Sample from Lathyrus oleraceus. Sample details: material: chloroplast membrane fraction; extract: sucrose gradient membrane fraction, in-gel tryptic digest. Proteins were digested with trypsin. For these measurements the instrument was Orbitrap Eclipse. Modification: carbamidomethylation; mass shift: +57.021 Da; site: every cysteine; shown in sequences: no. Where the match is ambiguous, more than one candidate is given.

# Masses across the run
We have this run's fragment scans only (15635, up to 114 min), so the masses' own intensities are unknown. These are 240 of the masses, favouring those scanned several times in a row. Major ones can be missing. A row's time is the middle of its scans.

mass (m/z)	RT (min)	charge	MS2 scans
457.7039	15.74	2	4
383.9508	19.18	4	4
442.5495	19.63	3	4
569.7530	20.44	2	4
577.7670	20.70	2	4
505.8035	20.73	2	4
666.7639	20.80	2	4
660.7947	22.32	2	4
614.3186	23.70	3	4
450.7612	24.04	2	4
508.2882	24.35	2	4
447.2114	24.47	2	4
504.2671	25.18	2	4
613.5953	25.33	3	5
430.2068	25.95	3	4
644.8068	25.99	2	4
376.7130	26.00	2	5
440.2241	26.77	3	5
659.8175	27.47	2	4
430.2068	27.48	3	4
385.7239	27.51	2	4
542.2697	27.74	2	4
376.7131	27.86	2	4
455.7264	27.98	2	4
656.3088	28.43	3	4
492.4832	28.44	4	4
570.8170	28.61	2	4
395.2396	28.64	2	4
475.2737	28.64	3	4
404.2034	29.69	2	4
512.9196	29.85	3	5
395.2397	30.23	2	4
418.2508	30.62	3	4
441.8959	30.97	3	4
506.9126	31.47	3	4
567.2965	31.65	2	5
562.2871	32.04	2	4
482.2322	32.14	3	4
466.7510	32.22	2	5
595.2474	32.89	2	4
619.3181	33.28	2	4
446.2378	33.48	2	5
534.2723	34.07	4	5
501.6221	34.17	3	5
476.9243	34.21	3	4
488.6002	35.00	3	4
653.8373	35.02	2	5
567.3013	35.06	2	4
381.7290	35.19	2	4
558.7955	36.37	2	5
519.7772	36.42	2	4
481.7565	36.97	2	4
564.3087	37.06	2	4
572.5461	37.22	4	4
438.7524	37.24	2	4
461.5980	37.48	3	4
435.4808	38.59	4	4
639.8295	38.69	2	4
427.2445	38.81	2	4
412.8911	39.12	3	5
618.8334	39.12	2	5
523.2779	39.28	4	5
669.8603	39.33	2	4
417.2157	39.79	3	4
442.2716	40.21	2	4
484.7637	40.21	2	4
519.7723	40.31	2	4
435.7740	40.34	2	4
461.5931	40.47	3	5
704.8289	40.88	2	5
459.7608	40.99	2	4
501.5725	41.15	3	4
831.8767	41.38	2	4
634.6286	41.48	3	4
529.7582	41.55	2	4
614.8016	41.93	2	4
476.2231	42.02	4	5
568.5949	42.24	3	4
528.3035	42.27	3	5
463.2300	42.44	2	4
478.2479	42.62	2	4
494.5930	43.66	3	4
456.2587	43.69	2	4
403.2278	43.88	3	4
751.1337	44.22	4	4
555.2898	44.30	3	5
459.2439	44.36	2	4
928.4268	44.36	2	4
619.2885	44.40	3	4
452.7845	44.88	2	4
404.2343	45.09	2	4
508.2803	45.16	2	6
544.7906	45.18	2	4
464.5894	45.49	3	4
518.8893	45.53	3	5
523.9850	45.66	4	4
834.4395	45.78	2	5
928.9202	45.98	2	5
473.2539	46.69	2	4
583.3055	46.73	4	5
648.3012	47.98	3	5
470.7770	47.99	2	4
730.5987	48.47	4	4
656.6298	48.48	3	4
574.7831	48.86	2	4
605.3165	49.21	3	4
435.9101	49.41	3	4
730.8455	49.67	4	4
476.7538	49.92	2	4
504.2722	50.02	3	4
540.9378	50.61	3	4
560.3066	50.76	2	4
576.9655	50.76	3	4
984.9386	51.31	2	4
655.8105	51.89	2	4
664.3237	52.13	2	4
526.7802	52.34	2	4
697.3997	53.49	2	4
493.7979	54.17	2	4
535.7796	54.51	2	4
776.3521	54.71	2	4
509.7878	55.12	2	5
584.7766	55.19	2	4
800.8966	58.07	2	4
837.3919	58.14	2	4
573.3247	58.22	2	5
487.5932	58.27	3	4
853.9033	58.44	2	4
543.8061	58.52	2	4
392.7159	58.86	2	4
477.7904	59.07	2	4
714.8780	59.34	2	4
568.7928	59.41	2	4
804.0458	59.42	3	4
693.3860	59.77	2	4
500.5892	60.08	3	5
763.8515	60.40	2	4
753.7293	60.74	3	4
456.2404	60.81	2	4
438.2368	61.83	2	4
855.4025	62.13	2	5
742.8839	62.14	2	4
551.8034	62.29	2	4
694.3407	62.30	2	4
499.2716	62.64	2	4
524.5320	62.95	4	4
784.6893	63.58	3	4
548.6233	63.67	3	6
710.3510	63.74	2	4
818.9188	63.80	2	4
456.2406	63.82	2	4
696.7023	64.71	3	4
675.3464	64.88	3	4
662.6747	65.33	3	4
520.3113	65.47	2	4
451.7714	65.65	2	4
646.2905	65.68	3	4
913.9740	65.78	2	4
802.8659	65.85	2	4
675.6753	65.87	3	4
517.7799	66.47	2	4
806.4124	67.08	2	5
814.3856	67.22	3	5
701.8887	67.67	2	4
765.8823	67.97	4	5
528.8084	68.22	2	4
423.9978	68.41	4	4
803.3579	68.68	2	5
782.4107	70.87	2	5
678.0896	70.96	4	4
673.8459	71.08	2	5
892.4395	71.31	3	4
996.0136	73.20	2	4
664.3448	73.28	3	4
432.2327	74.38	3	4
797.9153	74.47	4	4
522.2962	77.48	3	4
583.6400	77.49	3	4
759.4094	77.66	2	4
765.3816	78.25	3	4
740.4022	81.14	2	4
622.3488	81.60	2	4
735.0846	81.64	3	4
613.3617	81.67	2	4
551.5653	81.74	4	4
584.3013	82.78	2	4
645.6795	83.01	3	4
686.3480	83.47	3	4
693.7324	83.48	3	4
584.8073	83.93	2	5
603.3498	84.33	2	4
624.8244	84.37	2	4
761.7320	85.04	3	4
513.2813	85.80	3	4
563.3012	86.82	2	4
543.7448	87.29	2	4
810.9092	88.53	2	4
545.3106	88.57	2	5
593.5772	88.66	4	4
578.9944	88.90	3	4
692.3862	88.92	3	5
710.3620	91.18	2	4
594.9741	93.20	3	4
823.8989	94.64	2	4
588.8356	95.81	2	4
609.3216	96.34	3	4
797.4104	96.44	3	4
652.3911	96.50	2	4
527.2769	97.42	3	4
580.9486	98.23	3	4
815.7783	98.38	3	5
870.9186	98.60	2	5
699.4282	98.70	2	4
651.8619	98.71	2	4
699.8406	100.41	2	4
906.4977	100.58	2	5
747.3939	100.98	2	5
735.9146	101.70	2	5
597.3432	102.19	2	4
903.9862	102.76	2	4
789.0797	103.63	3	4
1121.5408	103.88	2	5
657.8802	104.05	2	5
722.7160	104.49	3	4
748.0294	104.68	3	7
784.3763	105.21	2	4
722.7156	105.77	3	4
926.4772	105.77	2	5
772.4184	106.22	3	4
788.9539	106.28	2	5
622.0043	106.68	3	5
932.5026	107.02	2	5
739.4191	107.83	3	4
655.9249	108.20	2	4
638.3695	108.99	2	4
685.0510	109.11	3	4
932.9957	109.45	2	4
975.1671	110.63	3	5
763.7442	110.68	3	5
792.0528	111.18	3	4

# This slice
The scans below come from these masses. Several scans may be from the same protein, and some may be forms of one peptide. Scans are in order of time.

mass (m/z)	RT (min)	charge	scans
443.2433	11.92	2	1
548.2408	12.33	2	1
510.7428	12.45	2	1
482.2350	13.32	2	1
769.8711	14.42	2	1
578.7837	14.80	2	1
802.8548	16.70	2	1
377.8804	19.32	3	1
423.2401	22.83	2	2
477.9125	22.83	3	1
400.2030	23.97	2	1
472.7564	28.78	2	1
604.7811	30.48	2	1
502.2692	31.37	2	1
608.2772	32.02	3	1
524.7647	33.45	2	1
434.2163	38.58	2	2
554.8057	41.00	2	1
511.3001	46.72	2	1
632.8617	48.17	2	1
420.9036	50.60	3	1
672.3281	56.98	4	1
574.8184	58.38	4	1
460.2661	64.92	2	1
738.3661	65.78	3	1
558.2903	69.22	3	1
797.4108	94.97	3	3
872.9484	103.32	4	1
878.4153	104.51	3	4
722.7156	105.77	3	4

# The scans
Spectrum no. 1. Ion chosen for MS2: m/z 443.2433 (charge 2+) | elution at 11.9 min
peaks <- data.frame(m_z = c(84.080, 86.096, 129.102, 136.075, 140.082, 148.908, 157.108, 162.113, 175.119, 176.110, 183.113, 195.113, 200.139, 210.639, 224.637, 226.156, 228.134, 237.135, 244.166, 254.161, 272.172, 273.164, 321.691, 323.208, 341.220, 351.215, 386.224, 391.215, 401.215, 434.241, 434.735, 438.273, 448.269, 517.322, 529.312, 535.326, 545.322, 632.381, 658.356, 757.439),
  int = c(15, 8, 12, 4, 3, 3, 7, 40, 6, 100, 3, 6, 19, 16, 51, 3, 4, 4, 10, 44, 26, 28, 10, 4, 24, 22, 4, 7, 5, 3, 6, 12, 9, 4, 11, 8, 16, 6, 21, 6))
Proposed peptide: NLEKEPR (prob. 99%)
Protein: ALBINO3-like protein 1 (KIW84_052808, A0A9D4WQV0)
Peak assignments: 84.08 immonium K-NH3; 86.10 immonium L/I; 157.11 y1-H2O+; 175.12 y1+; 200.14 a2+; 228.13 b2+; 272.17 y2+; 386.22 y6++; 401.22 y3+; 434.24 prec-H2O++; 434.74 prec-NH3++; 529.31 y4+; 658.36 y5+
Probable second peptide in the scan: RPPPPPPK (2+, m/z 443.27): 244.17 y2+; 254.16 b2+; 341.22 y3+; 351.22 b3+; 438.27 y4+; 448.27 b4+; 535.33 y5+; 545.32 b5+; 632.38 y6+

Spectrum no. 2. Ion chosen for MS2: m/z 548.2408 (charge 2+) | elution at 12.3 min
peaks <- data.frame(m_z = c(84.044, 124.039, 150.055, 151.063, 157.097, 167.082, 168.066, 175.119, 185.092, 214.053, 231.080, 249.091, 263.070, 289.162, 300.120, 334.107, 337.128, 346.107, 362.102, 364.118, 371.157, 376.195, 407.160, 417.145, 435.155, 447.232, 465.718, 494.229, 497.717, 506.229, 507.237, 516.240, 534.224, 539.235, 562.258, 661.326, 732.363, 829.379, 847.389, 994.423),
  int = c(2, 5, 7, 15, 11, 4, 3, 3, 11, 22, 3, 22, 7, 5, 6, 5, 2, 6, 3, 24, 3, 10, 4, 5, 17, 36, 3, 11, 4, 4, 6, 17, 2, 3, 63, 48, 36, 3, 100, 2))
Proposed peptide: TM(ox)DAVDASGGR (prob. 99%)
Protein: Iron-sulfur cluster biosynthesis family protein (KIW84_035019, A0A9D4Y1R8)
Peak assignments: 175.12 y1+; 185.09 b2-CH4SO+; 231.08 b2-H2O+; 249.09 b2+; 263.07 internal M(ox)D; 289.16 y3+; 300.12 b3-CH4SO+; 334.11 internal M(ox)DA; 346.11 b3-H2O+; 364.12 b3+; 371.16 b4-CH4SO+; 376.20 y4+; 407.16 a4+; 417.15 b4-H2O+; 435.16 b4+; 447.23 y5+; 465.72 y10-CH4SO++; 497.72 y10++; 506.23 a5+; 516.24 prec-CH4SO++; 534.22 b5+; 539.24 prec-H2O++; 562.26 y6+; 661.33 y7+; 732.36 y8+; 829.38 y9-H2O+; 847.39 y9+; 994.42 y10+

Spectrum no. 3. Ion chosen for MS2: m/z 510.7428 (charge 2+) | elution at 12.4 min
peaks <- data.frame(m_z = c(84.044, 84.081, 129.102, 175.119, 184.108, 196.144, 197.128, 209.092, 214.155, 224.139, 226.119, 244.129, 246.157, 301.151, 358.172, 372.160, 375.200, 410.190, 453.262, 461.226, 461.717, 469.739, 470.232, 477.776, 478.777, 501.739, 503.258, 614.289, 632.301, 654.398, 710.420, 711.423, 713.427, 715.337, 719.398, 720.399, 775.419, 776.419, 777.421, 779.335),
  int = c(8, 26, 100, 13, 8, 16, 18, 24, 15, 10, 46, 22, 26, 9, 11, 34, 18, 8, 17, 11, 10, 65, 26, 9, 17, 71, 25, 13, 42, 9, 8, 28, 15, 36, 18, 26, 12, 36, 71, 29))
Proposed peptide: QLM(ox)EQEAR (prob. 99%)
Protein: ALBINO3-like protein 1 (KIW84_052808, A0A9D4WQV0)
Peak assignments: 84.04 immonium E-H2O; 175.12 y1+; 214.16 a2+; 224.14 b2-H2O+; 246.16 y2+; 358.17 y3-NH3+; 372.16 b3-NH3+; 375.20 y3+; 501.74 prec-H2O++; 503.26 y4+; 614.29 y5-H2O+; 632.30 y5+; 715.34 y6-CH4SO+; 779.34 y6+

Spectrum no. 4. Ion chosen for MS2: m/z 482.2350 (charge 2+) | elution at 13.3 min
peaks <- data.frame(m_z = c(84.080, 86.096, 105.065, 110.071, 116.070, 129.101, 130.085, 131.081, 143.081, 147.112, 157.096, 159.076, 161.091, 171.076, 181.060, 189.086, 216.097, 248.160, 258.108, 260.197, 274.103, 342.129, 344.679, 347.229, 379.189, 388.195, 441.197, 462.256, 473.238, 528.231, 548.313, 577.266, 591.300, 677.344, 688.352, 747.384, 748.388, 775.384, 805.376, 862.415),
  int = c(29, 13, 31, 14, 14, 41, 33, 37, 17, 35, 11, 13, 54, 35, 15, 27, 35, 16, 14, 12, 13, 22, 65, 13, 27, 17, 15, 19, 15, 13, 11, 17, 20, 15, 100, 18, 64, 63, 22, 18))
Proposed peptide: TSSPEDVTK (prob. 99%)
Protein: DUF1279 domain-containing protein (KIW84_074367, A0A9D4VSM0)
Peak assignments: 84.08 immonium K-NH3; 129.10 y1-H2O+; 130.09 y1-NH3+; 147.11 y1+; 161.09 a2+; 171.08 b2-H2O+; 189.09 b2+; 248.16 y2+; 258.11 b3-H2O+; 342.13 internal PED; 344.68 y6++; 347.23 y3+; 379.19 y7-H2O++; 388.20 y7++; 441.20 internal PEDV; 462.26 y4+; 591.30 y5+; 688.35 y6+; 775.38 y7+; 862.42 y8+

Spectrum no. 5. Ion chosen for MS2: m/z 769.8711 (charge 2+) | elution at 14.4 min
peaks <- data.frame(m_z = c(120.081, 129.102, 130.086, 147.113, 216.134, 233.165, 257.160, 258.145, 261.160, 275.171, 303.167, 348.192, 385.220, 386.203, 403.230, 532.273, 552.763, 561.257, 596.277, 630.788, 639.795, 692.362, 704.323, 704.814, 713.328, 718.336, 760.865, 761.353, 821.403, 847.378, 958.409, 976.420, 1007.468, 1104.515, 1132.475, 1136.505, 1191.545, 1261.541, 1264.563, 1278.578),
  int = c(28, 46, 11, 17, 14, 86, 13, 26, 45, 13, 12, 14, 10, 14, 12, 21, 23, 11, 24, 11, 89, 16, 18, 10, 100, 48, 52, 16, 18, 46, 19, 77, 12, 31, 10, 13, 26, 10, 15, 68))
Proposed peptide: IFSSKEEGEEQQK (prob. 99%)
Protein: DUF1279 domain-containing protein (KIW84_074367, A0A9D4VSM0)
Peak assignments: 120.08 immonium F; 129.10 y1-H2O+; 130.09 y1-NH3+; 147.11 y1+; 216.13 internal SK; 233.17 a2+; 257.16 y2-H2O+; 258.15 y2-NH3+; 261.16 b2+; 275.17 y2+; 303.17 internal SSK; 348.19 b3+; 385.22 y3-H2O+; 386.20 y3-NH3+; 403.23 y3+; 532.27 y4+; 552.76 y9++; 596.28 y10++; 630.79 y11-H2O++; 639.80 y11++; 692.36 b6+; 704.32 y12-H2O++; 704.81 y12-NH3++; 713.33 y12++; 718.34 y6+; 760.87 prec-H2O++; 761.35 prec-NH3++; 821.40 b7+; 847.38 y7+; 958.41 y8-H2O+; 976.42 y8+; 1007.47 b9+; 1104.52 y9+; 1136.51 b10+; 1191.55 y10+; 1264.56 b11+; 1278.58 y11+

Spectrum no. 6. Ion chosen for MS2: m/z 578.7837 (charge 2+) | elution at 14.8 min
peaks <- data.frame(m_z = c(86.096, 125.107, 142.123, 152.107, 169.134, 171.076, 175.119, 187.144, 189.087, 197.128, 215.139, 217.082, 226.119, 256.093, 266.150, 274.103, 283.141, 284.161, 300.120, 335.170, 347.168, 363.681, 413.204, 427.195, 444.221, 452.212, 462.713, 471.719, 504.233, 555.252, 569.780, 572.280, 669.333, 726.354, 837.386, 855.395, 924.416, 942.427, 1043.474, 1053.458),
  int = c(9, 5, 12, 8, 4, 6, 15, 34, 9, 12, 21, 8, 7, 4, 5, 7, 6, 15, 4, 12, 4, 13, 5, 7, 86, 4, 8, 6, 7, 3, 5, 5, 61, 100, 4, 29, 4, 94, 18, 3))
Proposed peptide: LTSEGPQPGDR (prob. 99%)
Protein: ALBINO3-like protein 1 (KIW84_052808, A0A9D4WQV0)
Peak assignments: 86.10 immonium L/I; 171.08 internal TS-H2O; 175.12 y1+; 187.14 a2+; 189.09 internal TS; 197.13 b2-H2O+; 215.14 b2+; 217.08 internal SE; 226.12 internal PQ; 256.09 internal SEG-H2O; 274.10 internal SEG; 283.14 internal GPQ; 284.16 b3-H2O+; 335.17 y6++; 347.17 y3+; 363.68 y7++; 413.20 b4-H2O+; 427.20 y4-NH3+; 444.22 y4+; 462.71 y9-H2O++; 471.72 y9++; 555.25 y5-NH3+; 569.78 prec-H2O++; 572.28 y5+; 669.33 y6+; 726.35 y7+; 837.39 y8-H2O+; 855.40 y8+; 924.42 y9-H2O+; 942.43 y9+; 1043.47 y10+

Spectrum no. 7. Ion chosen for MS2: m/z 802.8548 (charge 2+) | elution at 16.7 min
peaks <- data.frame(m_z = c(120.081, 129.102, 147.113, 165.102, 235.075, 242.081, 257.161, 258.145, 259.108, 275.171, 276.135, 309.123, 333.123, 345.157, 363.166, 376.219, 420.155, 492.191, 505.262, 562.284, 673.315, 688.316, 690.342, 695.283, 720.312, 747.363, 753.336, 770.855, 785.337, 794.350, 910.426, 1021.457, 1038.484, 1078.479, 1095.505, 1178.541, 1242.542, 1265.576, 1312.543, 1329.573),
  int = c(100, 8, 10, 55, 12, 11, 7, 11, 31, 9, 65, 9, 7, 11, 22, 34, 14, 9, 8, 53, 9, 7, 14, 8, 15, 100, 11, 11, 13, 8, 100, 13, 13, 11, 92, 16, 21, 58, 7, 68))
Proposed peptide: FQSM(ox)GQYGQGETQK (prob. 99%)
Protein: LOW protein: ammonium transporter 1-like protein (KIW84_063833, A0A9D4WAY2)
Peak assignments: 120.08 immonium F; 129.10 y1-H2O+; 147.11 y1+; 235.08 internal SM(ox); 257.16 y2-H2O+; 258.15 y2-NH3+; 259.11 b2-NH3+; 275.17 y2+; 276.14 b2+; 333.12 internal M(ox)GQ; 345.16 b3-H2O+; 363.17 b3+; 376.22 y3+; 420.16 internal QSM(ox)G; 492.19 b4-H2O+; 505.26 y4+; 562.28 y5+; 673.32 y6-NH3+; 690.34 y6+; 695.28 b6+; 720.31 y13-H2O++; 747.36 y7+; 770.86 prec-CH4SO++; 794.35 b7-CH4SO+; 910.43 y8+; 1021.46 y9-NH3+; 1038.48 y9+; 1078.48 y10-NH3+; 1095.51 y10+; 1178.54 y11-CH4SO+; 1242.54 y11+; 1265.58 y12-CH4SO+; 1329.57 y12+

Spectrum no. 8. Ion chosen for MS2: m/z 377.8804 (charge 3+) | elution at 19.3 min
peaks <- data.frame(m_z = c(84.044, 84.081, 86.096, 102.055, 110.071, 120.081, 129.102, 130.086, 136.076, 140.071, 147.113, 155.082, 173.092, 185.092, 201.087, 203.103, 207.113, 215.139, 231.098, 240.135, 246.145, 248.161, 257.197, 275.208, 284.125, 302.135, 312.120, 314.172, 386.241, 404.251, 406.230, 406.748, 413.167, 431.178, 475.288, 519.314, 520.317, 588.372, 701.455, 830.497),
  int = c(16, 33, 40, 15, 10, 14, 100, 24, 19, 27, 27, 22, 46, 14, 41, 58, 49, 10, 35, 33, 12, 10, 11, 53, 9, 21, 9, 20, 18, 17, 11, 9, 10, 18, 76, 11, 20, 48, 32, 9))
Proposed peptide: TEAELLAEKK (prob. 99%)
Protein: Malate dehydrogenase [NADP], chloroplastic (P21528)
Peak assignments: 84.04 immonium E-H2O; 84.08 immonium K-NH3; 86.10 immonium L/I; 102.06 immonium E; 129.10 y1-H2O+; 130.09 y1-NH3+; 147.11 y1+; 173.09 internal EA-CO; 201.09 internal EA; 203.10 a2+; 231.10 b2+; 257.20 y2-H2O+; 275.21 y2+; 284.13 b3-H2O+; 302.14 b3+; 314.17 internal AEL; 386.24 y3-H2O+; 404.25 y3+; 406.75 y7-H2O++; 413.17 b4-H2O+; 431.18 b4+; 475.29 y4+; 588.37 y5+; 701.46 y6+; 830.50 y7+

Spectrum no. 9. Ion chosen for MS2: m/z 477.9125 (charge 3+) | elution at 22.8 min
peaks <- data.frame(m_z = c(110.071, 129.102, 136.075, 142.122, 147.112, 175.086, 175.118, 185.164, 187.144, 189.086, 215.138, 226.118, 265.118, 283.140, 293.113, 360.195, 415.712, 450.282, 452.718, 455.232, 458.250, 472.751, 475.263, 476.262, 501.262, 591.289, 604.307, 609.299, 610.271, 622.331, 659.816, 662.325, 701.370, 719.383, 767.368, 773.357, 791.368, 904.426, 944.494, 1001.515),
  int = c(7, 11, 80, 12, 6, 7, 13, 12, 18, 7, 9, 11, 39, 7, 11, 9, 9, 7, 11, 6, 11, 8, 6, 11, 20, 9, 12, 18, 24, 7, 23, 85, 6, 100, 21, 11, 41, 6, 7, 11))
Compared with scan 6, the neutral mass is about 275.16 Da heavier. Shared peaks include scan 6's b2+. Moved by the same mass, divided by the ion's charge: that scan's y1+ to 450.28 (y3+ here), y3+ to 622.33 (y5+ here), y4+ to 719.38 (y6+ here), y6+ to 944.49 (y8+ here), y6++ to 472.75 (y8++ here).
Proposed peptide: LTSEGPQPGDRFK (prob. 99%)
Protein: ALBINO3-like protein 1 (KIW84_052808, A0A9D4WQV0)
Peak assignments: 129.10 y1-H2O+; 147.11 y1+; 187.14 a2+; 215.14 b2+; 283.14 internal GPQ; 360.20 y6++; 415.71 y7-NH3++; 450.28 y3+; 472.75 y8++; 501.26 y9++; 609.30 y11++; 622.33 y5+; 659.82 y12++; 701.37 y6-H2O+; 719.38 y6+; 944.49 y8+; 1001.52 y9+

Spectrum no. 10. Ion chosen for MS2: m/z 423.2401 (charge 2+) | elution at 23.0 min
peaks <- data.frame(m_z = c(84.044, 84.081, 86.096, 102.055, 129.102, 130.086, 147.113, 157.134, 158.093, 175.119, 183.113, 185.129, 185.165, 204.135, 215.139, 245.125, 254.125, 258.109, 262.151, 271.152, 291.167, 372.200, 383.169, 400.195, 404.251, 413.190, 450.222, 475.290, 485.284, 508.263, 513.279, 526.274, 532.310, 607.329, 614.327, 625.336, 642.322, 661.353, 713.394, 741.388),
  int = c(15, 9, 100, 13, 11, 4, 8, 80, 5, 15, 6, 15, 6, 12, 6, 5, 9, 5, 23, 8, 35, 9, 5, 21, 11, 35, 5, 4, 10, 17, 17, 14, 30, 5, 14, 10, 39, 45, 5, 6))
Proposed peptide: ALEGALSGK (prob. 99%)
Protein: Uncharacterized protein (KIW84_040119, A0A9D4X670)
Peak assignments: 84.04 immonium E-H2O; 84.08 immonium K-NH3; 86.10 immonium L/I; 102.06 immonium E; 129.10 y1-H2O+; 130.09 y1-NH3+; 147.11 y1+; 157.13 a2+; 185.13 b2+; 204.14 y2+; 258.11 internal EGA; 291.17 y3+; 404.25 y4+; 475.29 y5+; 532.31 y6+; 661.35 y7+

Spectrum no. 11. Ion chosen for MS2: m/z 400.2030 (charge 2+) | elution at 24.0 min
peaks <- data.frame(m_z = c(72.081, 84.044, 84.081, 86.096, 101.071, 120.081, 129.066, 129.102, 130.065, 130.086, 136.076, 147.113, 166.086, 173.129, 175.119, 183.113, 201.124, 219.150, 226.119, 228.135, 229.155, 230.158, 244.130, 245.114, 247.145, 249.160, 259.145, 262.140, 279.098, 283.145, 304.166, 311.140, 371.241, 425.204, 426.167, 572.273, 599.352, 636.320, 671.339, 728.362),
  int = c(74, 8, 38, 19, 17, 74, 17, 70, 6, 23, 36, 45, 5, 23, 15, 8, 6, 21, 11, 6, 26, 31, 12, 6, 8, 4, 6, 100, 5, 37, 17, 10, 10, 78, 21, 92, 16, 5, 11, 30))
Proposed peptide: AGVFYDK (prob. 99%)
Protein: Malate dehydrogenase [NADP], chloroplastic (P21528)
Peak assignments: 72.08 immonium V; 84.08 immonium K-NH3; 101.07 a2+; 120.08 immonium F; 129.07 b2+; 129.10 y1-H2O+; 130.09 y1-NH3+; 136.08 immonium Y; 147.11 y1+; 219.15 internal VF-CO; 228.14 b3+; 244.13 y2-H2O+; 245.11 y2-NH3+; 247.15 internal VF; 262.14 y2+; 279.10 internal YD; 283.15 internal FY-CO; 304.17 internal GVF; 311.14 internal FY; 425.20 y3+; 426.17 internal FYD; 572.27 y4+; 671.34 y5+; 728.36 y6+

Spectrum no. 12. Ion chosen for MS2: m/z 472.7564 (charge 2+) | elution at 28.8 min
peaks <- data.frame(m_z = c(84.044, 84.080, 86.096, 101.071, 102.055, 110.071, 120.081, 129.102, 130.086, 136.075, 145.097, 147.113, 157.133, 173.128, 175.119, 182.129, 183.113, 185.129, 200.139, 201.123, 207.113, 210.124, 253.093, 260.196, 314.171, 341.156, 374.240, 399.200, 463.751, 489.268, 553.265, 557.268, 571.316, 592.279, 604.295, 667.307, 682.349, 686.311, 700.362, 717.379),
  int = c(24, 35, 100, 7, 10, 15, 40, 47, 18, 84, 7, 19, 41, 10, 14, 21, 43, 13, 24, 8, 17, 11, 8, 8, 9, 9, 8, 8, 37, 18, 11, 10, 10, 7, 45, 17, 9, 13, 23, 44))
Proposed peptide: QVLDDNLK (prob. 99%)
Protein: ALBINO3-like protein 1 (KIW84_052808, A0A9D4WQV0)
Peak assignments: 84.04 immonium Q-NH3; 84.08 immonium K-NH3; 86.10 immonium L/I; 101.07 a1+; 129.10 y1-H2O+; 130.09 y1-NH3+; 147.11 y1+; 200.14 a2+; 210.12 b2-H2O+; 260.20 y2+; 374.24 y3+; 463.75 prec-H2O++; 489.27 y4+; 553.27 b5-H2O+; 604.30 y5+; 667.31 b6-H2O+; 717.38 y6+

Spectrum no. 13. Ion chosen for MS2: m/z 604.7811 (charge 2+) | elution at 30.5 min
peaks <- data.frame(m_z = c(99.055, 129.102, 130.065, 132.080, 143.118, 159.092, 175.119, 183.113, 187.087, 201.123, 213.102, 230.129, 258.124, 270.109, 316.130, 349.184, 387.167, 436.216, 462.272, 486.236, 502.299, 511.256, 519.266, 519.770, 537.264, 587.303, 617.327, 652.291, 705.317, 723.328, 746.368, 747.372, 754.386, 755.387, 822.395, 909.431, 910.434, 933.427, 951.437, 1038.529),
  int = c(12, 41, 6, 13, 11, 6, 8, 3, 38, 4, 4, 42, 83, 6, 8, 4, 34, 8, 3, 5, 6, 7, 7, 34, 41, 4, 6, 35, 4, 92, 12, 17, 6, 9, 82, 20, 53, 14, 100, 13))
Proposed peptide: AWEVADTSSSR (prob. 99%)
Protein: LOW protein: ammonium transporter 1-like protein (KIW84_063833, A0A9D4WAY2)
Peak assignments: 159.09 immonium W; 175.12 y1+; 230.13 a2+; 258.12 b2+; 316.13 internal WE; 349.18 y3+; 387.17 b3+; 436.22 y4+; 486.24 b4+; 537.26 y5+; 652.29 y6+; 705.32 y7-H2O+; 723.33 y7+; 822.40 y8+; 933.43 y9-H2O+; 951.44 y9+
Probable second peptide in the scan: GIKYEDEVVR (2+, m/z 604.32): 462.27 b4+; 502.30 y4+; 617.33 y5+; 746.37 y6+; 909.43 y7+

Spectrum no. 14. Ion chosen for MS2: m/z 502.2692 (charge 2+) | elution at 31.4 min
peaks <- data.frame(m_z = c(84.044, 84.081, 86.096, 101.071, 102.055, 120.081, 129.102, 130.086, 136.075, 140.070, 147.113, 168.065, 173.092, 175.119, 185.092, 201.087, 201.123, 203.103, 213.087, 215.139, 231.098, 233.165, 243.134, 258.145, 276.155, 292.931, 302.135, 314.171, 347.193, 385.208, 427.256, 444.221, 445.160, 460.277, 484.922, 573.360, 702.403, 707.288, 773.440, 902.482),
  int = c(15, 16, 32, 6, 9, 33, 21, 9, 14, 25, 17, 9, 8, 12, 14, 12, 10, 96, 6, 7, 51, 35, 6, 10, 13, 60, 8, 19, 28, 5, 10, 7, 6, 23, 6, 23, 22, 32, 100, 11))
Against scan 8, this peptide measures about 128.10 Da lighter. Recurring here: scan 8's b2+, b3+ and y1+. Shifted by that mass: scan 8's y3+ to 276.16 (y2+ here), y4+ to 347.19 (y3+ here), y5+ to 460.28 (y4+ here), y6+ to 573.36 (y5+ here), y7+ to 702.40 (y6+ here).
Proposed peptide: TEAELLAEK (prob. 99%)
Protein: Malate dehydrogenase [NADP], chloroplastic (P21528)
Peak assignments: 84.04 immonium E-H2O; 84.08 immonium K-NH3; 86.10 immonium L/I; 102.06 immonium E; 129.10 y1-H2O+; 130.09 y1-NH3+; 147.11 y1+; 173.09 internal EA-CO; 201.09 internal EA; 203.10 a2+; 213.09 b2-H2O+; 215.14 internal EL-CO; 231.10 b2+; 243.13 internal EL; 258.15 y2-H2O+; 276.16 y2+; 302.14 b3+; 314.17 internal AEL; 347.19 y3+; 427.26 internal AELL; 460.28 y4+; 573.36 y5+; 702.40 y6+; 773.44 y7+; 902.48 y8+

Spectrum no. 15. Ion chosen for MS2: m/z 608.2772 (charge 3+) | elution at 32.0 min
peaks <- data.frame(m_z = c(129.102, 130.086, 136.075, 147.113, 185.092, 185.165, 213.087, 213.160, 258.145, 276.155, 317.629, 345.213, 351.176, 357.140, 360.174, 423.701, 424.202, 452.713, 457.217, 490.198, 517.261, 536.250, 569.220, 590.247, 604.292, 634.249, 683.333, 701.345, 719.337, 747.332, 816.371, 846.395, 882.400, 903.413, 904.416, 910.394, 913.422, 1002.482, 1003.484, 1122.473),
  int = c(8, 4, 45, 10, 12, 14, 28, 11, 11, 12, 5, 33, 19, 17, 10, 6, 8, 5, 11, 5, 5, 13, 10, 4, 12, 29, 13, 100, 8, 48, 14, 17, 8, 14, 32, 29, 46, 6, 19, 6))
Proposed peptide: KENM(ox)DIYPDPSGDPTK (prob. 99%)
Protein: AT1G65230-like protein (KIW84_033412, A0A9D4XWK2)
Peak assignments: 129.10 y1-H2O+; 130.09 y1-NH3+; 136.08 immonium Y; 147.11 y1+; 185.09 internal PS; 213.09 internal PD; 258.15 b2+; 317.63 b5++; 345.21 y3+; 351.18 y7++; 357.14 internal DPSG; 457.22 y9++; 490.20 internal NM(ox)DI; 517.26 y5+; 569.22 internal PDPSGD; 604.29 y6+; 634.25 b5+; 683.33 y7-H2O+; 701.35 y7+; 719.34 a6+; 747.33 b6+; 816.37 y8+; 846.40 b7-CH4SO+; 882.40 a7+; 910.39 b7+; 913.42 y9+; 1122.47 b9+

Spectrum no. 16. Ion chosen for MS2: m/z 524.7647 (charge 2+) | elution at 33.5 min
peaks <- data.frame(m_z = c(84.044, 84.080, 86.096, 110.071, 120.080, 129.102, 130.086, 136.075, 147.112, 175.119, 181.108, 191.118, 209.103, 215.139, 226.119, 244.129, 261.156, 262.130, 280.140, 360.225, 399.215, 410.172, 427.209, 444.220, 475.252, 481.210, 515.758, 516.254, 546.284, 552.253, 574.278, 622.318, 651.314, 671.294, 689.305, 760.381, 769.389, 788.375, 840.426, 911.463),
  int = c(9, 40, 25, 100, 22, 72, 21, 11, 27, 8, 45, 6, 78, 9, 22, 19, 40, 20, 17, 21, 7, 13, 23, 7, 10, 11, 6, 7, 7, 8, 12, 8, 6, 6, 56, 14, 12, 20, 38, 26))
Proposed peptide: HAAFFDVNK (prob. 99%)
Protein: Peroxygenase 4 (KIW84_061259, A0A9D4W514)
Peak assignments: 84.08 immonium K-NH3; 110.07 immonium H; 120.08 immonium F; 129.10 y1-H2O+; 130.09 y1-NH3+; 147.11 y1+; 181.11 a2+; 209.10 b2+; 244.13 y2-NH3+; 261.16 y2+; 262.13 b3-H2O+; 280.14 b3+; 360.23 y3+; 399.22 a4+; 410.17 internal FFD; 427.21 b4+; 475.25 y4+; 481.21 internal AFFD; 515.76 prec-H2O++; 516.25 prec-NH3++; 546.28 a5+; 574.28 b5+; 622.32 y5+; 671.29 b6-H2O+; 689.31 b6+; 760.38 a7+; 769.39 y6+; 788.38 b7+; 840.43 y7+; 911.46 y8+

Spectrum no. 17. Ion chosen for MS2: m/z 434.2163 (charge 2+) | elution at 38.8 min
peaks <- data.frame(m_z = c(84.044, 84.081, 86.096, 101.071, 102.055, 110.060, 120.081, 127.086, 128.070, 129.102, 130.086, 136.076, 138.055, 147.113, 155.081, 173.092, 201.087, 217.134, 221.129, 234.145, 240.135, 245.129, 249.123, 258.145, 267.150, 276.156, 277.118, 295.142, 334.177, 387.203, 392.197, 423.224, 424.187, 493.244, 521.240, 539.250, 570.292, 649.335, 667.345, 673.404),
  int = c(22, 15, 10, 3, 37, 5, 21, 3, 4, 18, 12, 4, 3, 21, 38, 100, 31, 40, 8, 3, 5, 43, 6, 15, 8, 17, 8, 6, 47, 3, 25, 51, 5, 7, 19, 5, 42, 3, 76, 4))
Proposed peptide: AEPFFEK (prob. 99%)
Protein: Iron-sulfur cluster biosynthesis family protein (KIW84_035019, A0A9D4Y1R8)
Peak assignments: 84.04 immonium E-H2O; 84.08 immonium K-NH3; 102.06 immonium E; 120.08 immonium F; 129.10 y1-H2O+; 130.09 y1-NH3+; 147.11 y1+; 173.09 a2+; 201.09 b2+; 217.13 internal PF-CO; 245.13 internal PF; 249.12 internal FE-CO; 258.15 y2-H2O+; 267.15 internal FF-CO; 276.16 y2+; 277.12 internal FE; 295.14 internal FF; 334.18 y5++; 392.20 internal PFF; 423.22 y3+; 424.19 internal FFE; 521.24 internal EPFF; 570.29 y4+; 649.34 y5-H2O+; 667.35 y5+

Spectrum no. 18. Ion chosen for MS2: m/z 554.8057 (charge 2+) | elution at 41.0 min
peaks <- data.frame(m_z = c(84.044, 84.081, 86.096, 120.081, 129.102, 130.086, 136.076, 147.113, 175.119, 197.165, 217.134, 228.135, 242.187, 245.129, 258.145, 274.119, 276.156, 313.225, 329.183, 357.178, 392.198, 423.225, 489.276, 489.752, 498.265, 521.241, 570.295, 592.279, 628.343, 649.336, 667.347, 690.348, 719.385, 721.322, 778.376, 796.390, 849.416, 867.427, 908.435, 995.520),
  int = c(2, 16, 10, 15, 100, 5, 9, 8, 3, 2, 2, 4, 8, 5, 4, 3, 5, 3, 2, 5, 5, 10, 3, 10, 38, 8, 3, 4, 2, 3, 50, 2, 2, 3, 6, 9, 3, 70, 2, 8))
Compared with scan 17, the neutral mass is about 241.18 Da heavier. Shared peaks include that scan's y1+, y2+, y3+, y4+ and y5+.
Proposed peptide: IKAEPFFEK (prob. 99%)
Protein: Iron-sulfur cluster biosynthesis family protein (KIW84_035019, A0A9D4Y1R8)
Peak assignments: 84.04 immonium E-H2O; 84.08 immonium K-NH3; 86.10 immonium L/I; 120.08 immonium F; 129.10 y1-H2O+; 130.09 y1-NH3+; 147.11 y1+; 217.13 internal PF-CO; 242.19 b2+; 245.13 internal PF; 258.15 y2-H2O+; 276.16 y2+; 313.23 b3+; 329.18 internal KAE; 392.20 internal PFF; 423.23 y3+; 489.75 y8-NH3++; 498.27 y8++; 521.24 internal EPFF; 570.30 y4+; 649.34 y5-H2O+; 667.35 y5+; 778.38 y6-H2O+; 796.39 y6+; 849.42 y7-H2O+; 867.43 y7+; 995.52 y8+

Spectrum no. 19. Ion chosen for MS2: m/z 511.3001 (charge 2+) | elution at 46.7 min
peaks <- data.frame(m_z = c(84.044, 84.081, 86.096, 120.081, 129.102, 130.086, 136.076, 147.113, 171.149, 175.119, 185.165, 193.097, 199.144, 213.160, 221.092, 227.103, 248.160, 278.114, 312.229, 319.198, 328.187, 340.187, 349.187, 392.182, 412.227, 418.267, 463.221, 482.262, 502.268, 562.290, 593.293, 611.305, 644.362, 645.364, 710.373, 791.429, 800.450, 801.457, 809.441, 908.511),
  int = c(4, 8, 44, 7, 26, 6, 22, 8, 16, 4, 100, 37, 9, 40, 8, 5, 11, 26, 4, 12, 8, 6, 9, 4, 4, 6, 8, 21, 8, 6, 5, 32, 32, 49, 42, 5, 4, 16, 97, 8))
Proposed peptide: LVVVEYATK (prob. 99%)
Protein: Thioredoxin-like protein cdsp32 (KIW84_060030, A0A9D5A4L7)
Peak assignments: 84.04 immonium E-H2O; 84.08 immonium K-NH3; 86.10 immonium L/I; 129.10 y1-H2O+; 130.09 y1-NH3+; 136.08 immonium Y; 147.11 y1+; 171.15 internal VV-CO; 185.17 a2+; 199.14 internal VV; 213.16 b2+; 248.16 y2+; 312.23 b3+; 319.20 y3+; 328.19 internal VVE; 392.18 internal VEY; 463.22 internal VEYA; 482.26 y4+; 593.29 y5-H2O+; 611.31 y5+; 710.37 y6+; 791.43 y7-H2O+; 809.44 y7+; 908.51 y8+

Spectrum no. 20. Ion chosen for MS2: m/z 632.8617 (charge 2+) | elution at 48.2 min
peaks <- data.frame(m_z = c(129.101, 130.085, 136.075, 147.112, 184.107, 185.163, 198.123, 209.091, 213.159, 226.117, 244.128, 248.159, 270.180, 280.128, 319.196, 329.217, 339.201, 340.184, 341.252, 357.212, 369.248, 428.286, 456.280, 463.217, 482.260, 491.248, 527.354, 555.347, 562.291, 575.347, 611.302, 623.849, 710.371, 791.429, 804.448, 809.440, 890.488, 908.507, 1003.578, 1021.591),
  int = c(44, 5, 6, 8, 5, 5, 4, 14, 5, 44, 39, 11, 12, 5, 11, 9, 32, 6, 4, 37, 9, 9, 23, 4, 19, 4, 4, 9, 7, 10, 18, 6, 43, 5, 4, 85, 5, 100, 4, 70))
Against scan 19, the neutral mass is about 243.12 Da heavier. The peaks in common include scan 19's y1+, y2+, y3+, y4+, y5+, y6+, y7+ and y8+. Shifted by that mass: scan 19's b2+ to 456.28 (b4+ here), b3+ to 555.35 (b5+ here).
Proposed peptide: DKLVVVEYATK (prob. 99%)
Protein: Thioredoxin-like protein cdsp32 (KIW84_060030, A0A9D5A4L7)
Peak assignments: 129.10 y1-H2O+; 130.09 y1-NH3+; 136.08 immonium Y; 147.11 y1+; 185.16 internal LV-CO; 213.16 internal LV; 226.12 b2-H2O+; 244.13 b2+; 248.16 y2+; 319.20 y3+; 329.22 a3+; 339.20 b3-H2O+; 340.18 b3-NH3+; 341.25 internal KLV; 357.21 b3+; 428.29 a4+; 456.28 b4+; 463.22 internal VEYA; 482.26 y4+; 491.25 internal VVEY; 527.35 a5+; 555.35 b5+; 575.35 y10++; 611.30 y5+; 623.85 prec-H2O++; 710.37 y6+; 791.43 y7-H2O+; 809.44 y7+; 890.49 y8-H2O+; 908.51 y8+; 1003.58 y9-H2O+; 1021.59 y9+

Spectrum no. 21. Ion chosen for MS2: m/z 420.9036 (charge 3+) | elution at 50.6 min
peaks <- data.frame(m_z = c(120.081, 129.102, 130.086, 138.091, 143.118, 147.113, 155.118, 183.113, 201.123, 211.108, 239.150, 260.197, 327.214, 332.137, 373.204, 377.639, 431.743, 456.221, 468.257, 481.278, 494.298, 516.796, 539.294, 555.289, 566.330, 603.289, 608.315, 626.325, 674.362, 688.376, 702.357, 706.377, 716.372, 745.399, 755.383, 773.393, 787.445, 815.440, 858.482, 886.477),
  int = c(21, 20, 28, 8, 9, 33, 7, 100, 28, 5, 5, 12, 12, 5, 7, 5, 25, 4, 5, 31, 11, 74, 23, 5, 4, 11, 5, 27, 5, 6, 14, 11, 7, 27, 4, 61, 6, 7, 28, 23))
Proposed peptide: EVAVRPDSFIK (prob. 99%)
Protein: Iron-sulfur cluster biosynthesis family protein (KIW84_035019, A0A9D4Y1R8)
Peak assignments: 120.08 immonium F; 129.10 y1-H2O+; 130.09 y1-NH3+; 147.11 y1+; 201.12 a2+; 211.11 b2-H2O+; 260.20 y2+; 327.21 internal AVR; 431.74 y7++; 456.22 internal RPDS; 468.26 internal VRPD; 481.28 y8++; 494.30 y4+; 516.80 y9++; 566.33 y10++; 706.38 y6+

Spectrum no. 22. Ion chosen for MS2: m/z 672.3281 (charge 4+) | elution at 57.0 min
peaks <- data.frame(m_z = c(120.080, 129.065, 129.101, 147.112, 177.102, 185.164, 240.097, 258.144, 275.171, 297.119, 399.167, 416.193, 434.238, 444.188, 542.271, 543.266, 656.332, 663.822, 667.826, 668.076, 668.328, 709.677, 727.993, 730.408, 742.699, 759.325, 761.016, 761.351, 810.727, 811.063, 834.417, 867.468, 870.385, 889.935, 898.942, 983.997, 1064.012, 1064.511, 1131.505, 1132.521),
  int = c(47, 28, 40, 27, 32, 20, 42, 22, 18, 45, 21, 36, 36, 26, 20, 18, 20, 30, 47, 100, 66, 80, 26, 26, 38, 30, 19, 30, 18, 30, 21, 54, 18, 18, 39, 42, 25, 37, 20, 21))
Proposed peptide: QQGFVCGIEDKEQNSVHENVLQK (prob. 90%)
Protein: Peroxygenase 4 (KIW84_061259, A0A9D4W514)
Peak assignments: 120.08 immonium F; 129.10 y1-H2O+; 147.11 y1+; 240.10 b2-NH3+; 258.14 y2-NH3+; 275.17 y2+; 297.12 b3-NH3+; 434.24 y7++; 444.19 b4-NH3+; 542.27 b5-H2O+; 656.33 y17+++; 667.83 prec-H2O++++; 668.08 prec-NH3++++; 668.33 prec-NH3++++ M+1; 709.68 y18+++; 730.41 y6+; 742.70 y19+++; 759.33 b7-H2O+; 810.73 y21+++; 811.06 y21+++ M+1; 834.42 y14++; 867.47 y7+; 889.94 y15-H2O++; 898.94 y15++; 984.00 y17++; 1064.01 y18++; 1064.51 y18++ M+1

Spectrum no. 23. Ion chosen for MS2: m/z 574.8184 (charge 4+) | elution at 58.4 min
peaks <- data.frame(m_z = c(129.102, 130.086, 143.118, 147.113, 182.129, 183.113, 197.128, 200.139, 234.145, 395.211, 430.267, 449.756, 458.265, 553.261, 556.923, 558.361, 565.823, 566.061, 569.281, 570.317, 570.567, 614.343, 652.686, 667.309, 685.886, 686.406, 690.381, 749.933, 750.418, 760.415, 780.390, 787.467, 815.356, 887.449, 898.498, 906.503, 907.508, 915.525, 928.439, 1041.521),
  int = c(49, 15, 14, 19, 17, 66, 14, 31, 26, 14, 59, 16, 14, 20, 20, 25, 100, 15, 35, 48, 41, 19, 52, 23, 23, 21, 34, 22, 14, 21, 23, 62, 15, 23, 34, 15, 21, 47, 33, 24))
Proposed peptide: QVLDDNLKNDLIQTQKPVSK (prob. 99%)
Protein: ALBINO3-like protein 1 (KIW84_052808, A0A9D4WQV0)
Peak assignments: 129.10 y1-H2O+; 130.09 y1-NH3+; 147.11 y1+; 197.13 internal PV; 200.14 a2+; 234.15 y2+; 430.27 y4+; 449.76 y8-NH3++; 458.27 y8++; 553.26 b5-H2O+; 558.36 y5+; 569.28 b10-H2O++; 570.32 prec-H2O++++; 570.57 prec-NH3++++; 614.34 y16+++; 652.69 y17+++; 667.31 b6-H2O+; 685.89 y12++; 690.38 y18+++; 749.93 y13++; 780.39 b7-H2O+; 787.47 y7+; 898.50 y8-NH3+; 915.53 y8+

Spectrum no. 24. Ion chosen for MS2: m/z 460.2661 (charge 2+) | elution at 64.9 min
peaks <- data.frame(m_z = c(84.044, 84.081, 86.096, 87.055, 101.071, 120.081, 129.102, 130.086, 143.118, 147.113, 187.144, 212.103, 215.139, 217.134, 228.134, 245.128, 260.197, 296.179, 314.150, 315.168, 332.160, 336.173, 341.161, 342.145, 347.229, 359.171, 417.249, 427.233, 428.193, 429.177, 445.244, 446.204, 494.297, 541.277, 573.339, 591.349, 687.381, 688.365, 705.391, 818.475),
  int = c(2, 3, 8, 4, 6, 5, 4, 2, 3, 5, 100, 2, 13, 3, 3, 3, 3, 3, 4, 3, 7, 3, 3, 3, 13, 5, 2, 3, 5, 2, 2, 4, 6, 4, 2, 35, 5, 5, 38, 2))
Proposed peptide: TLNPFSLK (prob. 99%)
Protein: Metallo-beta-lactamase domain-containing protein (KIW84_022515, A0A9D4YF41)
Peak assignments: 84.08 immonium K-NH3; 86.10 immonium L/I; 87.06 immonium N; 120.08 immonium F; 129.10 y1-H2O+; 130.09 y1-NH3+; 147.11 y1+; 187.14 a2+; 212.10 internal NP; 215.14 b2+; 217.13 internal PF-CO; 228.13 internal LN; 245.13 internal PF; 260.20 y2+; 296.18 y5++; 314.15 internal PFS-H2O; 332.16 internal PFS; 347.23 y3+; 359.17 internal NPF; 445.24 internal PFSL; 446.20 internal NPFS; 494.30 y4+; 573.34 y5-H2O+; 591.35 y5+; 687.38 y6-H2O+; 688.37 y6-NH3+; 705.39 y6+; 818.48 y7+

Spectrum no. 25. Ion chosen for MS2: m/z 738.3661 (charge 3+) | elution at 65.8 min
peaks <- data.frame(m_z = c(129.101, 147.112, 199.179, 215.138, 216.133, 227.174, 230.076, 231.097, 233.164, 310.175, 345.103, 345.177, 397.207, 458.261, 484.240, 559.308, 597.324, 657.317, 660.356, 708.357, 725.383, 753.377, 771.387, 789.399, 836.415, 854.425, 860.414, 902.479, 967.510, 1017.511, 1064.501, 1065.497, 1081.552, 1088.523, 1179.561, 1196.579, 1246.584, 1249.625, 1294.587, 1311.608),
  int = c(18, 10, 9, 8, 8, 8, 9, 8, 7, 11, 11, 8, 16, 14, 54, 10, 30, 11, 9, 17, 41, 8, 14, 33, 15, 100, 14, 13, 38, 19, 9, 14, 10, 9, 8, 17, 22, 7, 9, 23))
Proposed peptide: no peptide assigned

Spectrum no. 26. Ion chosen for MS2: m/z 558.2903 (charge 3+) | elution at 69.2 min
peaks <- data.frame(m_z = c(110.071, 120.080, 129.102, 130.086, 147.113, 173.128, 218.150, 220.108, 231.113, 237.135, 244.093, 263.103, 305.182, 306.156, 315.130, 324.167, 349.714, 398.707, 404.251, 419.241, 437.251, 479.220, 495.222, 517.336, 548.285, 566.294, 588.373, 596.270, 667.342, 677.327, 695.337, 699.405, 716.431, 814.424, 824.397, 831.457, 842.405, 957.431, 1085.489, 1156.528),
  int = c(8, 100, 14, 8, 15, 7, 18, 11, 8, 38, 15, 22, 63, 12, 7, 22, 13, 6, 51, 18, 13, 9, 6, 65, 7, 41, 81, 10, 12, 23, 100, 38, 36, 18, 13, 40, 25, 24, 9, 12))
Proposed peptide: VHSIEEFDQALVSAK (prob. 98%)
Protein: Thioredoxin-like protein cdsp32 (KIW84_060030, A0A9D5A4L7)
Peak assignments: 110.07 immonium H; 120.08 immonium F; 129.10 y1-H2O+; 130.09 y1-NH3+; 147.11 y1+; 218.15 y2+; 237.14 b2+; 244.09 internal DQ; 263.10 internal FD; 305.18 y3+; 306.16 b3-H2O+; 315.13 internal DQA; 324.17 b3+; 349.71 y7-H2O++; 404.25 y4+; 419.24 b4-H2O+; 437.25 b4+; 479.22 b8++; 517.34 y5+; 548.29 b5-H2O+; 566.29 b5+; 588.37 y6+; 667.34 a6+; 677.33 b6-H2O+; 695.34 b6+; 699.41 y7-NH3+; 716.43 y7+; 814.42 y8-NH3+; 824.40 b7-H2O+; 831.46 y8+; 842.41 b7+; 957.43 b8+; 1085.49 b9+; 1156.53 b10+

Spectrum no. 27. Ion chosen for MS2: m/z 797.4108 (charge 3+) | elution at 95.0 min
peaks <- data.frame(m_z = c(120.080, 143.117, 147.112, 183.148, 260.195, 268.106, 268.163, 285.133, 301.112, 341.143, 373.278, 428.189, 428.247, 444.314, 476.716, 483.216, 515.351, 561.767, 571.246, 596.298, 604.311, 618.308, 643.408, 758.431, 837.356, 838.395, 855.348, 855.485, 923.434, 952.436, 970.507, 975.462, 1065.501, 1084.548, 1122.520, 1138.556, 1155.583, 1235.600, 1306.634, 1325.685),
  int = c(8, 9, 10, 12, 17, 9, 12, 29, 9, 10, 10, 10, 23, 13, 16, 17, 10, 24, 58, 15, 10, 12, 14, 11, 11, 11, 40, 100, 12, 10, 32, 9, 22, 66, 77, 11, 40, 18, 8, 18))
Proposed peptide: FHPGGPFDPLGLANDPDQAAILK (prob. 99%)
Protein: Chlorophyll a-b binding protein, chloroplastic (KIW84_013191, A0A9D5GXR9)
Peak assignments: 120.08 immonium F; 147.11 y1+; 260.20 y2+; 268.16 internal PLG; 285.13 b2+; 301.11 internal AND; 341.14 internal PDQ; 373.28 y3+; 428.19 b8++; 428.25 y8++; 444.31 y4+; 476.72 b9++; 483.22 internal PDQAA; 515.35 y5+; 561.77 b11++; 571.25 internal PGGPFD; 596.30 internal PDQAAI; 618.31 b12++; 643.41 y6+; 758.43 y7+; 837.36 b8-H2O+; 855.49 y8+; 952.44 b9+; 970.51 y9+; 1065.50 b10+; 1084.55 y10+; 1122.52 b11+; 1138.56 y11-NH3+; 1155.58 y11+; 1235.60 b12+; 1306.63 b13+; 1325.69 y13+

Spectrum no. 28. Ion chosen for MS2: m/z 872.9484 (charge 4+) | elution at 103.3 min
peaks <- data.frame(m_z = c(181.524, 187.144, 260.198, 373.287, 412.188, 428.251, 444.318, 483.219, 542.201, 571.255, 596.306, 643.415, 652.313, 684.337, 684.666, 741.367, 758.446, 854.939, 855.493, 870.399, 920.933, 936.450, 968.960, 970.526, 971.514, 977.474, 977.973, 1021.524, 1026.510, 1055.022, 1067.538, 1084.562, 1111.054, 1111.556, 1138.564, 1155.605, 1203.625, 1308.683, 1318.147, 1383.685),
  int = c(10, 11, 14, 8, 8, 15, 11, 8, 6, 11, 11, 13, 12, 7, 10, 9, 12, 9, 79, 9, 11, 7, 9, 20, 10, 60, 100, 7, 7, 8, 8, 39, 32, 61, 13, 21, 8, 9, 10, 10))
Relative to scan 27, this peptide measures about 1098.55 Da heavier. Recurring here: that scan's y4+, y6+, y7+, y8+, y8++, y9+, y10+ and y11+. Shifted by that mass, divided by the ion's charge: that scan's b2+ to 1383.69 (b12+ here), b8++ to 977.47 (b18++ here), b11++ to 1111.05 (b21++ here).
Proposed peptide: ITNGLDLEDKFHPGGPFDPLGLANDPDQAAILK (prob. 90%)
Protein: Chlorophyll a-b binding protein, chloroplastic (KIW84_013191, A0A9D5GXR9)
Peak assignments: 187.14 y3++; 260.20 y2+; 373.29 y3+; 428.25 y8++; 444.32 y4+; 483.22 internal PDQAA; 571.26 internal PGGPFD; 596.31 b6-H2O+; 643.42 y6+; 684.34 b19+++; 684.67 b19+++ M+1; 758.45 y7+; 855.49 y8+; 968.96 b18-NH3++; 970.53 y9+; 977.47 b18++; 977.97 b18++ M+1; 1067.54 y10-NH3+; 1084.56 y10+; 1111.05 b21++; 1111.56 b21++ M+1; 1138.56 y11-NH3+; 1155.61 y11+; 1308.68 y13-NH3+; 1383.69 b12+

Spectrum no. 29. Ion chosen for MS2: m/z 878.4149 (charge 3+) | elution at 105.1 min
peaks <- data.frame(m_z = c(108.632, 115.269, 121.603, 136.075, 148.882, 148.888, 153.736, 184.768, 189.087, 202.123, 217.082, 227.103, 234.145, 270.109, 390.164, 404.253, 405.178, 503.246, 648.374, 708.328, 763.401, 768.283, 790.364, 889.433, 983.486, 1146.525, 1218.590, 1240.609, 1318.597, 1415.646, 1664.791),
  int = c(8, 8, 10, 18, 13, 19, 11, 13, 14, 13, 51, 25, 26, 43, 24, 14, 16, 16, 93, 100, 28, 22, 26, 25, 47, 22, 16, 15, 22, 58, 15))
Proposed peptide: SEIPEYLTGEVPGDYGYDPFGLSK (prob. 90%)
Protein: Chlorophyll a-b binding protein, chloroplastic (KIW84_013191, A0A9D5GXR9)
Peak assignments: 136.08 immonium Y; 189.09 a2+; 217.08 b2+; 227.10 internal PE; 234.15 y2+; 270.11 internal PGD; 390.16 internal PEY; 404.25 y4+; 648.37 y6+; 708.33 y13++; 763.40 y7+; 983.49 y9+; 1218.59 b11+; 1318.60 y12+; 1415.65 y13+

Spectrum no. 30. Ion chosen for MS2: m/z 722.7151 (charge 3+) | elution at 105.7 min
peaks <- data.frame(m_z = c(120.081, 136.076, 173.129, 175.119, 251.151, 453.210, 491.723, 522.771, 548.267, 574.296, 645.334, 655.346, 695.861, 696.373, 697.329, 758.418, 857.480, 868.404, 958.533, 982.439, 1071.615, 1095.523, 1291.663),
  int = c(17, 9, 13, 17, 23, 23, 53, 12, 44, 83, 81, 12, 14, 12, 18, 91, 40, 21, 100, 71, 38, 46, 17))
Proposed peptide: HLSDPFGNNLLTVIAGNVER (prob. 99%)
Protein: Chlorophyll a-b binding protein, chloroplastic (KIW84_013191, A0A9D5GXR9)
Peak assignments: 120.08 immonium F; 175.12 y1+; 251.15 b2+; 453.21 b4+; 491.72 b9++; 548.27 b10++; 574.30 y5+; 645.33 y6+; 695.86 b13-H2O++; 697.33 b6+; 758.42 y7+; 857.48 y8+; 868.40 b8+; 958.53 y9+; 982.44 b9+; 1071.62 y10+; 1095.52 b10+

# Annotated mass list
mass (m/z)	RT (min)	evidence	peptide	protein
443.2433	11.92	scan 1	NLEKEPR	ALBINO3-like protein 1 (A0A9D4WQV0)
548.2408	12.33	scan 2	TM(ox)DAVDASGGR	Iron-sulfur cluster biosynthesis family protein (A0A9D4Y1R8)
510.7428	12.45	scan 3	QLM(ox)EQEAR	ALBINO3-like protein 1 (A0A9D4WQV0)
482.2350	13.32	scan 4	TSSPEDVTK	DUF1279 domain-containing protein (A0A9D4VSM0)
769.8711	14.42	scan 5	IFSSKEEGEEQQK	DUF1279 domain-containing protein (A0A9D4VSM0)
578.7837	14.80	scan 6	LTSEGPQPGDR	ALBINO3-like protein 1 (A0A9D4WQV0)
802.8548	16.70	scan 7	FQSM(ox)GQYGQGETQK	LOW protein: ammonium transporter 1-like protein (A0A9D4WAY2)
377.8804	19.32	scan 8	TEAELLAEKK	Malate dehydrogenase [NADP], chloroplastic (P21528)
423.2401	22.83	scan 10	ALEGALSGK	Uncharacterized protein (A0A9D4X670)
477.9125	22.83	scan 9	LTSEGPQPGDRFK	ALBINO3-like protein 1 (A0A9D4WQV0)
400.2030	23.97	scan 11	AGVFYDK	Malate dehydrogenase [NADP], chloroplastic (P21528)
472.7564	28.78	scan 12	QVLDDNLK	ALBINO3-like protein 1 (A0A9D4WQV0)
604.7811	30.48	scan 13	AWEVADTSSSR	LOW protein: ammonium transporter 1-like protein (A0A9D4WAY2)
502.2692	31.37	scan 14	TEAELLAEK	Malate dehydrogenase [NADP], chloroplastic (P21528)
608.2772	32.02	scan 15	KENM(ox)DIYPDPSGDPTK	AT1G65230-like protein (A0A9D4XWK2)
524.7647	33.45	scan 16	HAAFFDVNK	Peroxygenase 4 (A0A9D4W514)
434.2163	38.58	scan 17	AEPFFEK	Iron-sulfur cluster biosynthesis family protein (A0A9D4Y1R8)
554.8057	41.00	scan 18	IKAEPFFEK	Iron-sulfur cluster biosynthesis family protein (A0A9D4Y1R8)
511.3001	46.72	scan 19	LVVVEYATK	Thioredoxin-like protein cdsp32 (A0A9D5A4L7)
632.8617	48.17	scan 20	DKLVVVEYATK	Thioredoxin-like protein cdsp32 (A0A9D5A4L7)
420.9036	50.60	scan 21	EVAVRPDSFIK	Iron-sulfur cluster biosynthesis family protein (A0A9D4Y1R8)
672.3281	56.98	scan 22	QQGFVCGIEDKEQNSVHENVLQK	Peroxygenase 4 (A0A9D4W514)
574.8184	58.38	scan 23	QVLDDNLKNDLIQTQKPVSK	ALBINO3-like protein 1 (A0A9D4WQV0)
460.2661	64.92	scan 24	TLNPFSLK	Metallo-beta-lactamase domain-containing protein (A0A9D4YF41)
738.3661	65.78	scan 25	unlabelled	-
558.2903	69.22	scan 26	VHSIEEFDQALVSAK	Thioredoxin-like protein cdsp32 (A0A9D5A4L7)
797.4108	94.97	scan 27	FHPGGPFDPLGLANDPDQAAILK	Chlorophyll a-b binding protein, chloroplastic (A0A9D5GXR9)
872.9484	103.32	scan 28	ITNGLDLEDKFHPGGPFDPLGLANDPDQAAILK	Chlorophyll a-b binding protein, chloroplastic (A0A9D5GXR9)
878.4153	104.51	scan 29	SEIPEYLTGEVPGDYGYDPFGLSK	Chlorophyll a-b binding protein, chloroplastic (A0A9D5GXR9)
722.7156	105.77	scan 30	HLSDPFGNNLLTVIAGNVER	Chlorophyll a-b binding protein, chloroplastic (A0A9D5GXR9)

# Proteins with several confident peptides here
- Scans 1, 3, 6, 9, 12 and 23: 6 peptides of ALBINO3-like protein 1 (KIW84_052808, A0A9D4WQV0). These scans cover residues 356-375, 390-410 and 501-507 of its 531 residues.
- Scans 2, 17, 18 and 21: 4 peptides of Iron-sulfur cluster biosynthesis family protein (KIW84_035019, A0A9D4Y1R8). These scans cover residues 78-88, 147-155 and 397-407 of its 512 residues.
- Scans 4 and 5: 2 peptides of DUF1279 domain-containing protein (KIW84_074367, A0A9D4VSM0). These scans cover residues 56-64 and 75-87 of its 187 residues.
- Scans 7 and 13: 2 peptides of LOW protein: ammonium transporter 1-like protein (KIW84_063833, A0A9D4WAY2). These scans cover residues 135-145 and 177-190 of its 313 residues.
- Scans 8, 11 and 14: 3 peptides of Malate dehydrogenase [NADP], chloroplastic (P21528). These scans cover residues 265-271 and 407-416 of its 441 residues.
- Scans 16 and 22: 2 peptides of Peroxygenase 4 (KIW84_061259, A0A9D4W514). These scans cover residues 30-61 of its 224 residues.
- Scans 19, 20 and 26: 3 peptides of Thioredoxin-like protein cdsp32 (KIW84_060030, A0A9D5A4L7). These scans cover residues 73-98 of its 179 residues.
- Scans 27, 28, 29 and 30: 4 peptides of Chlorophyll a-b binding protein, chloroplastic (KIW84_013191, A0A9D5GXR9). These scans cover residues 87-110, 198-230 and 265-284 of its 288 residues.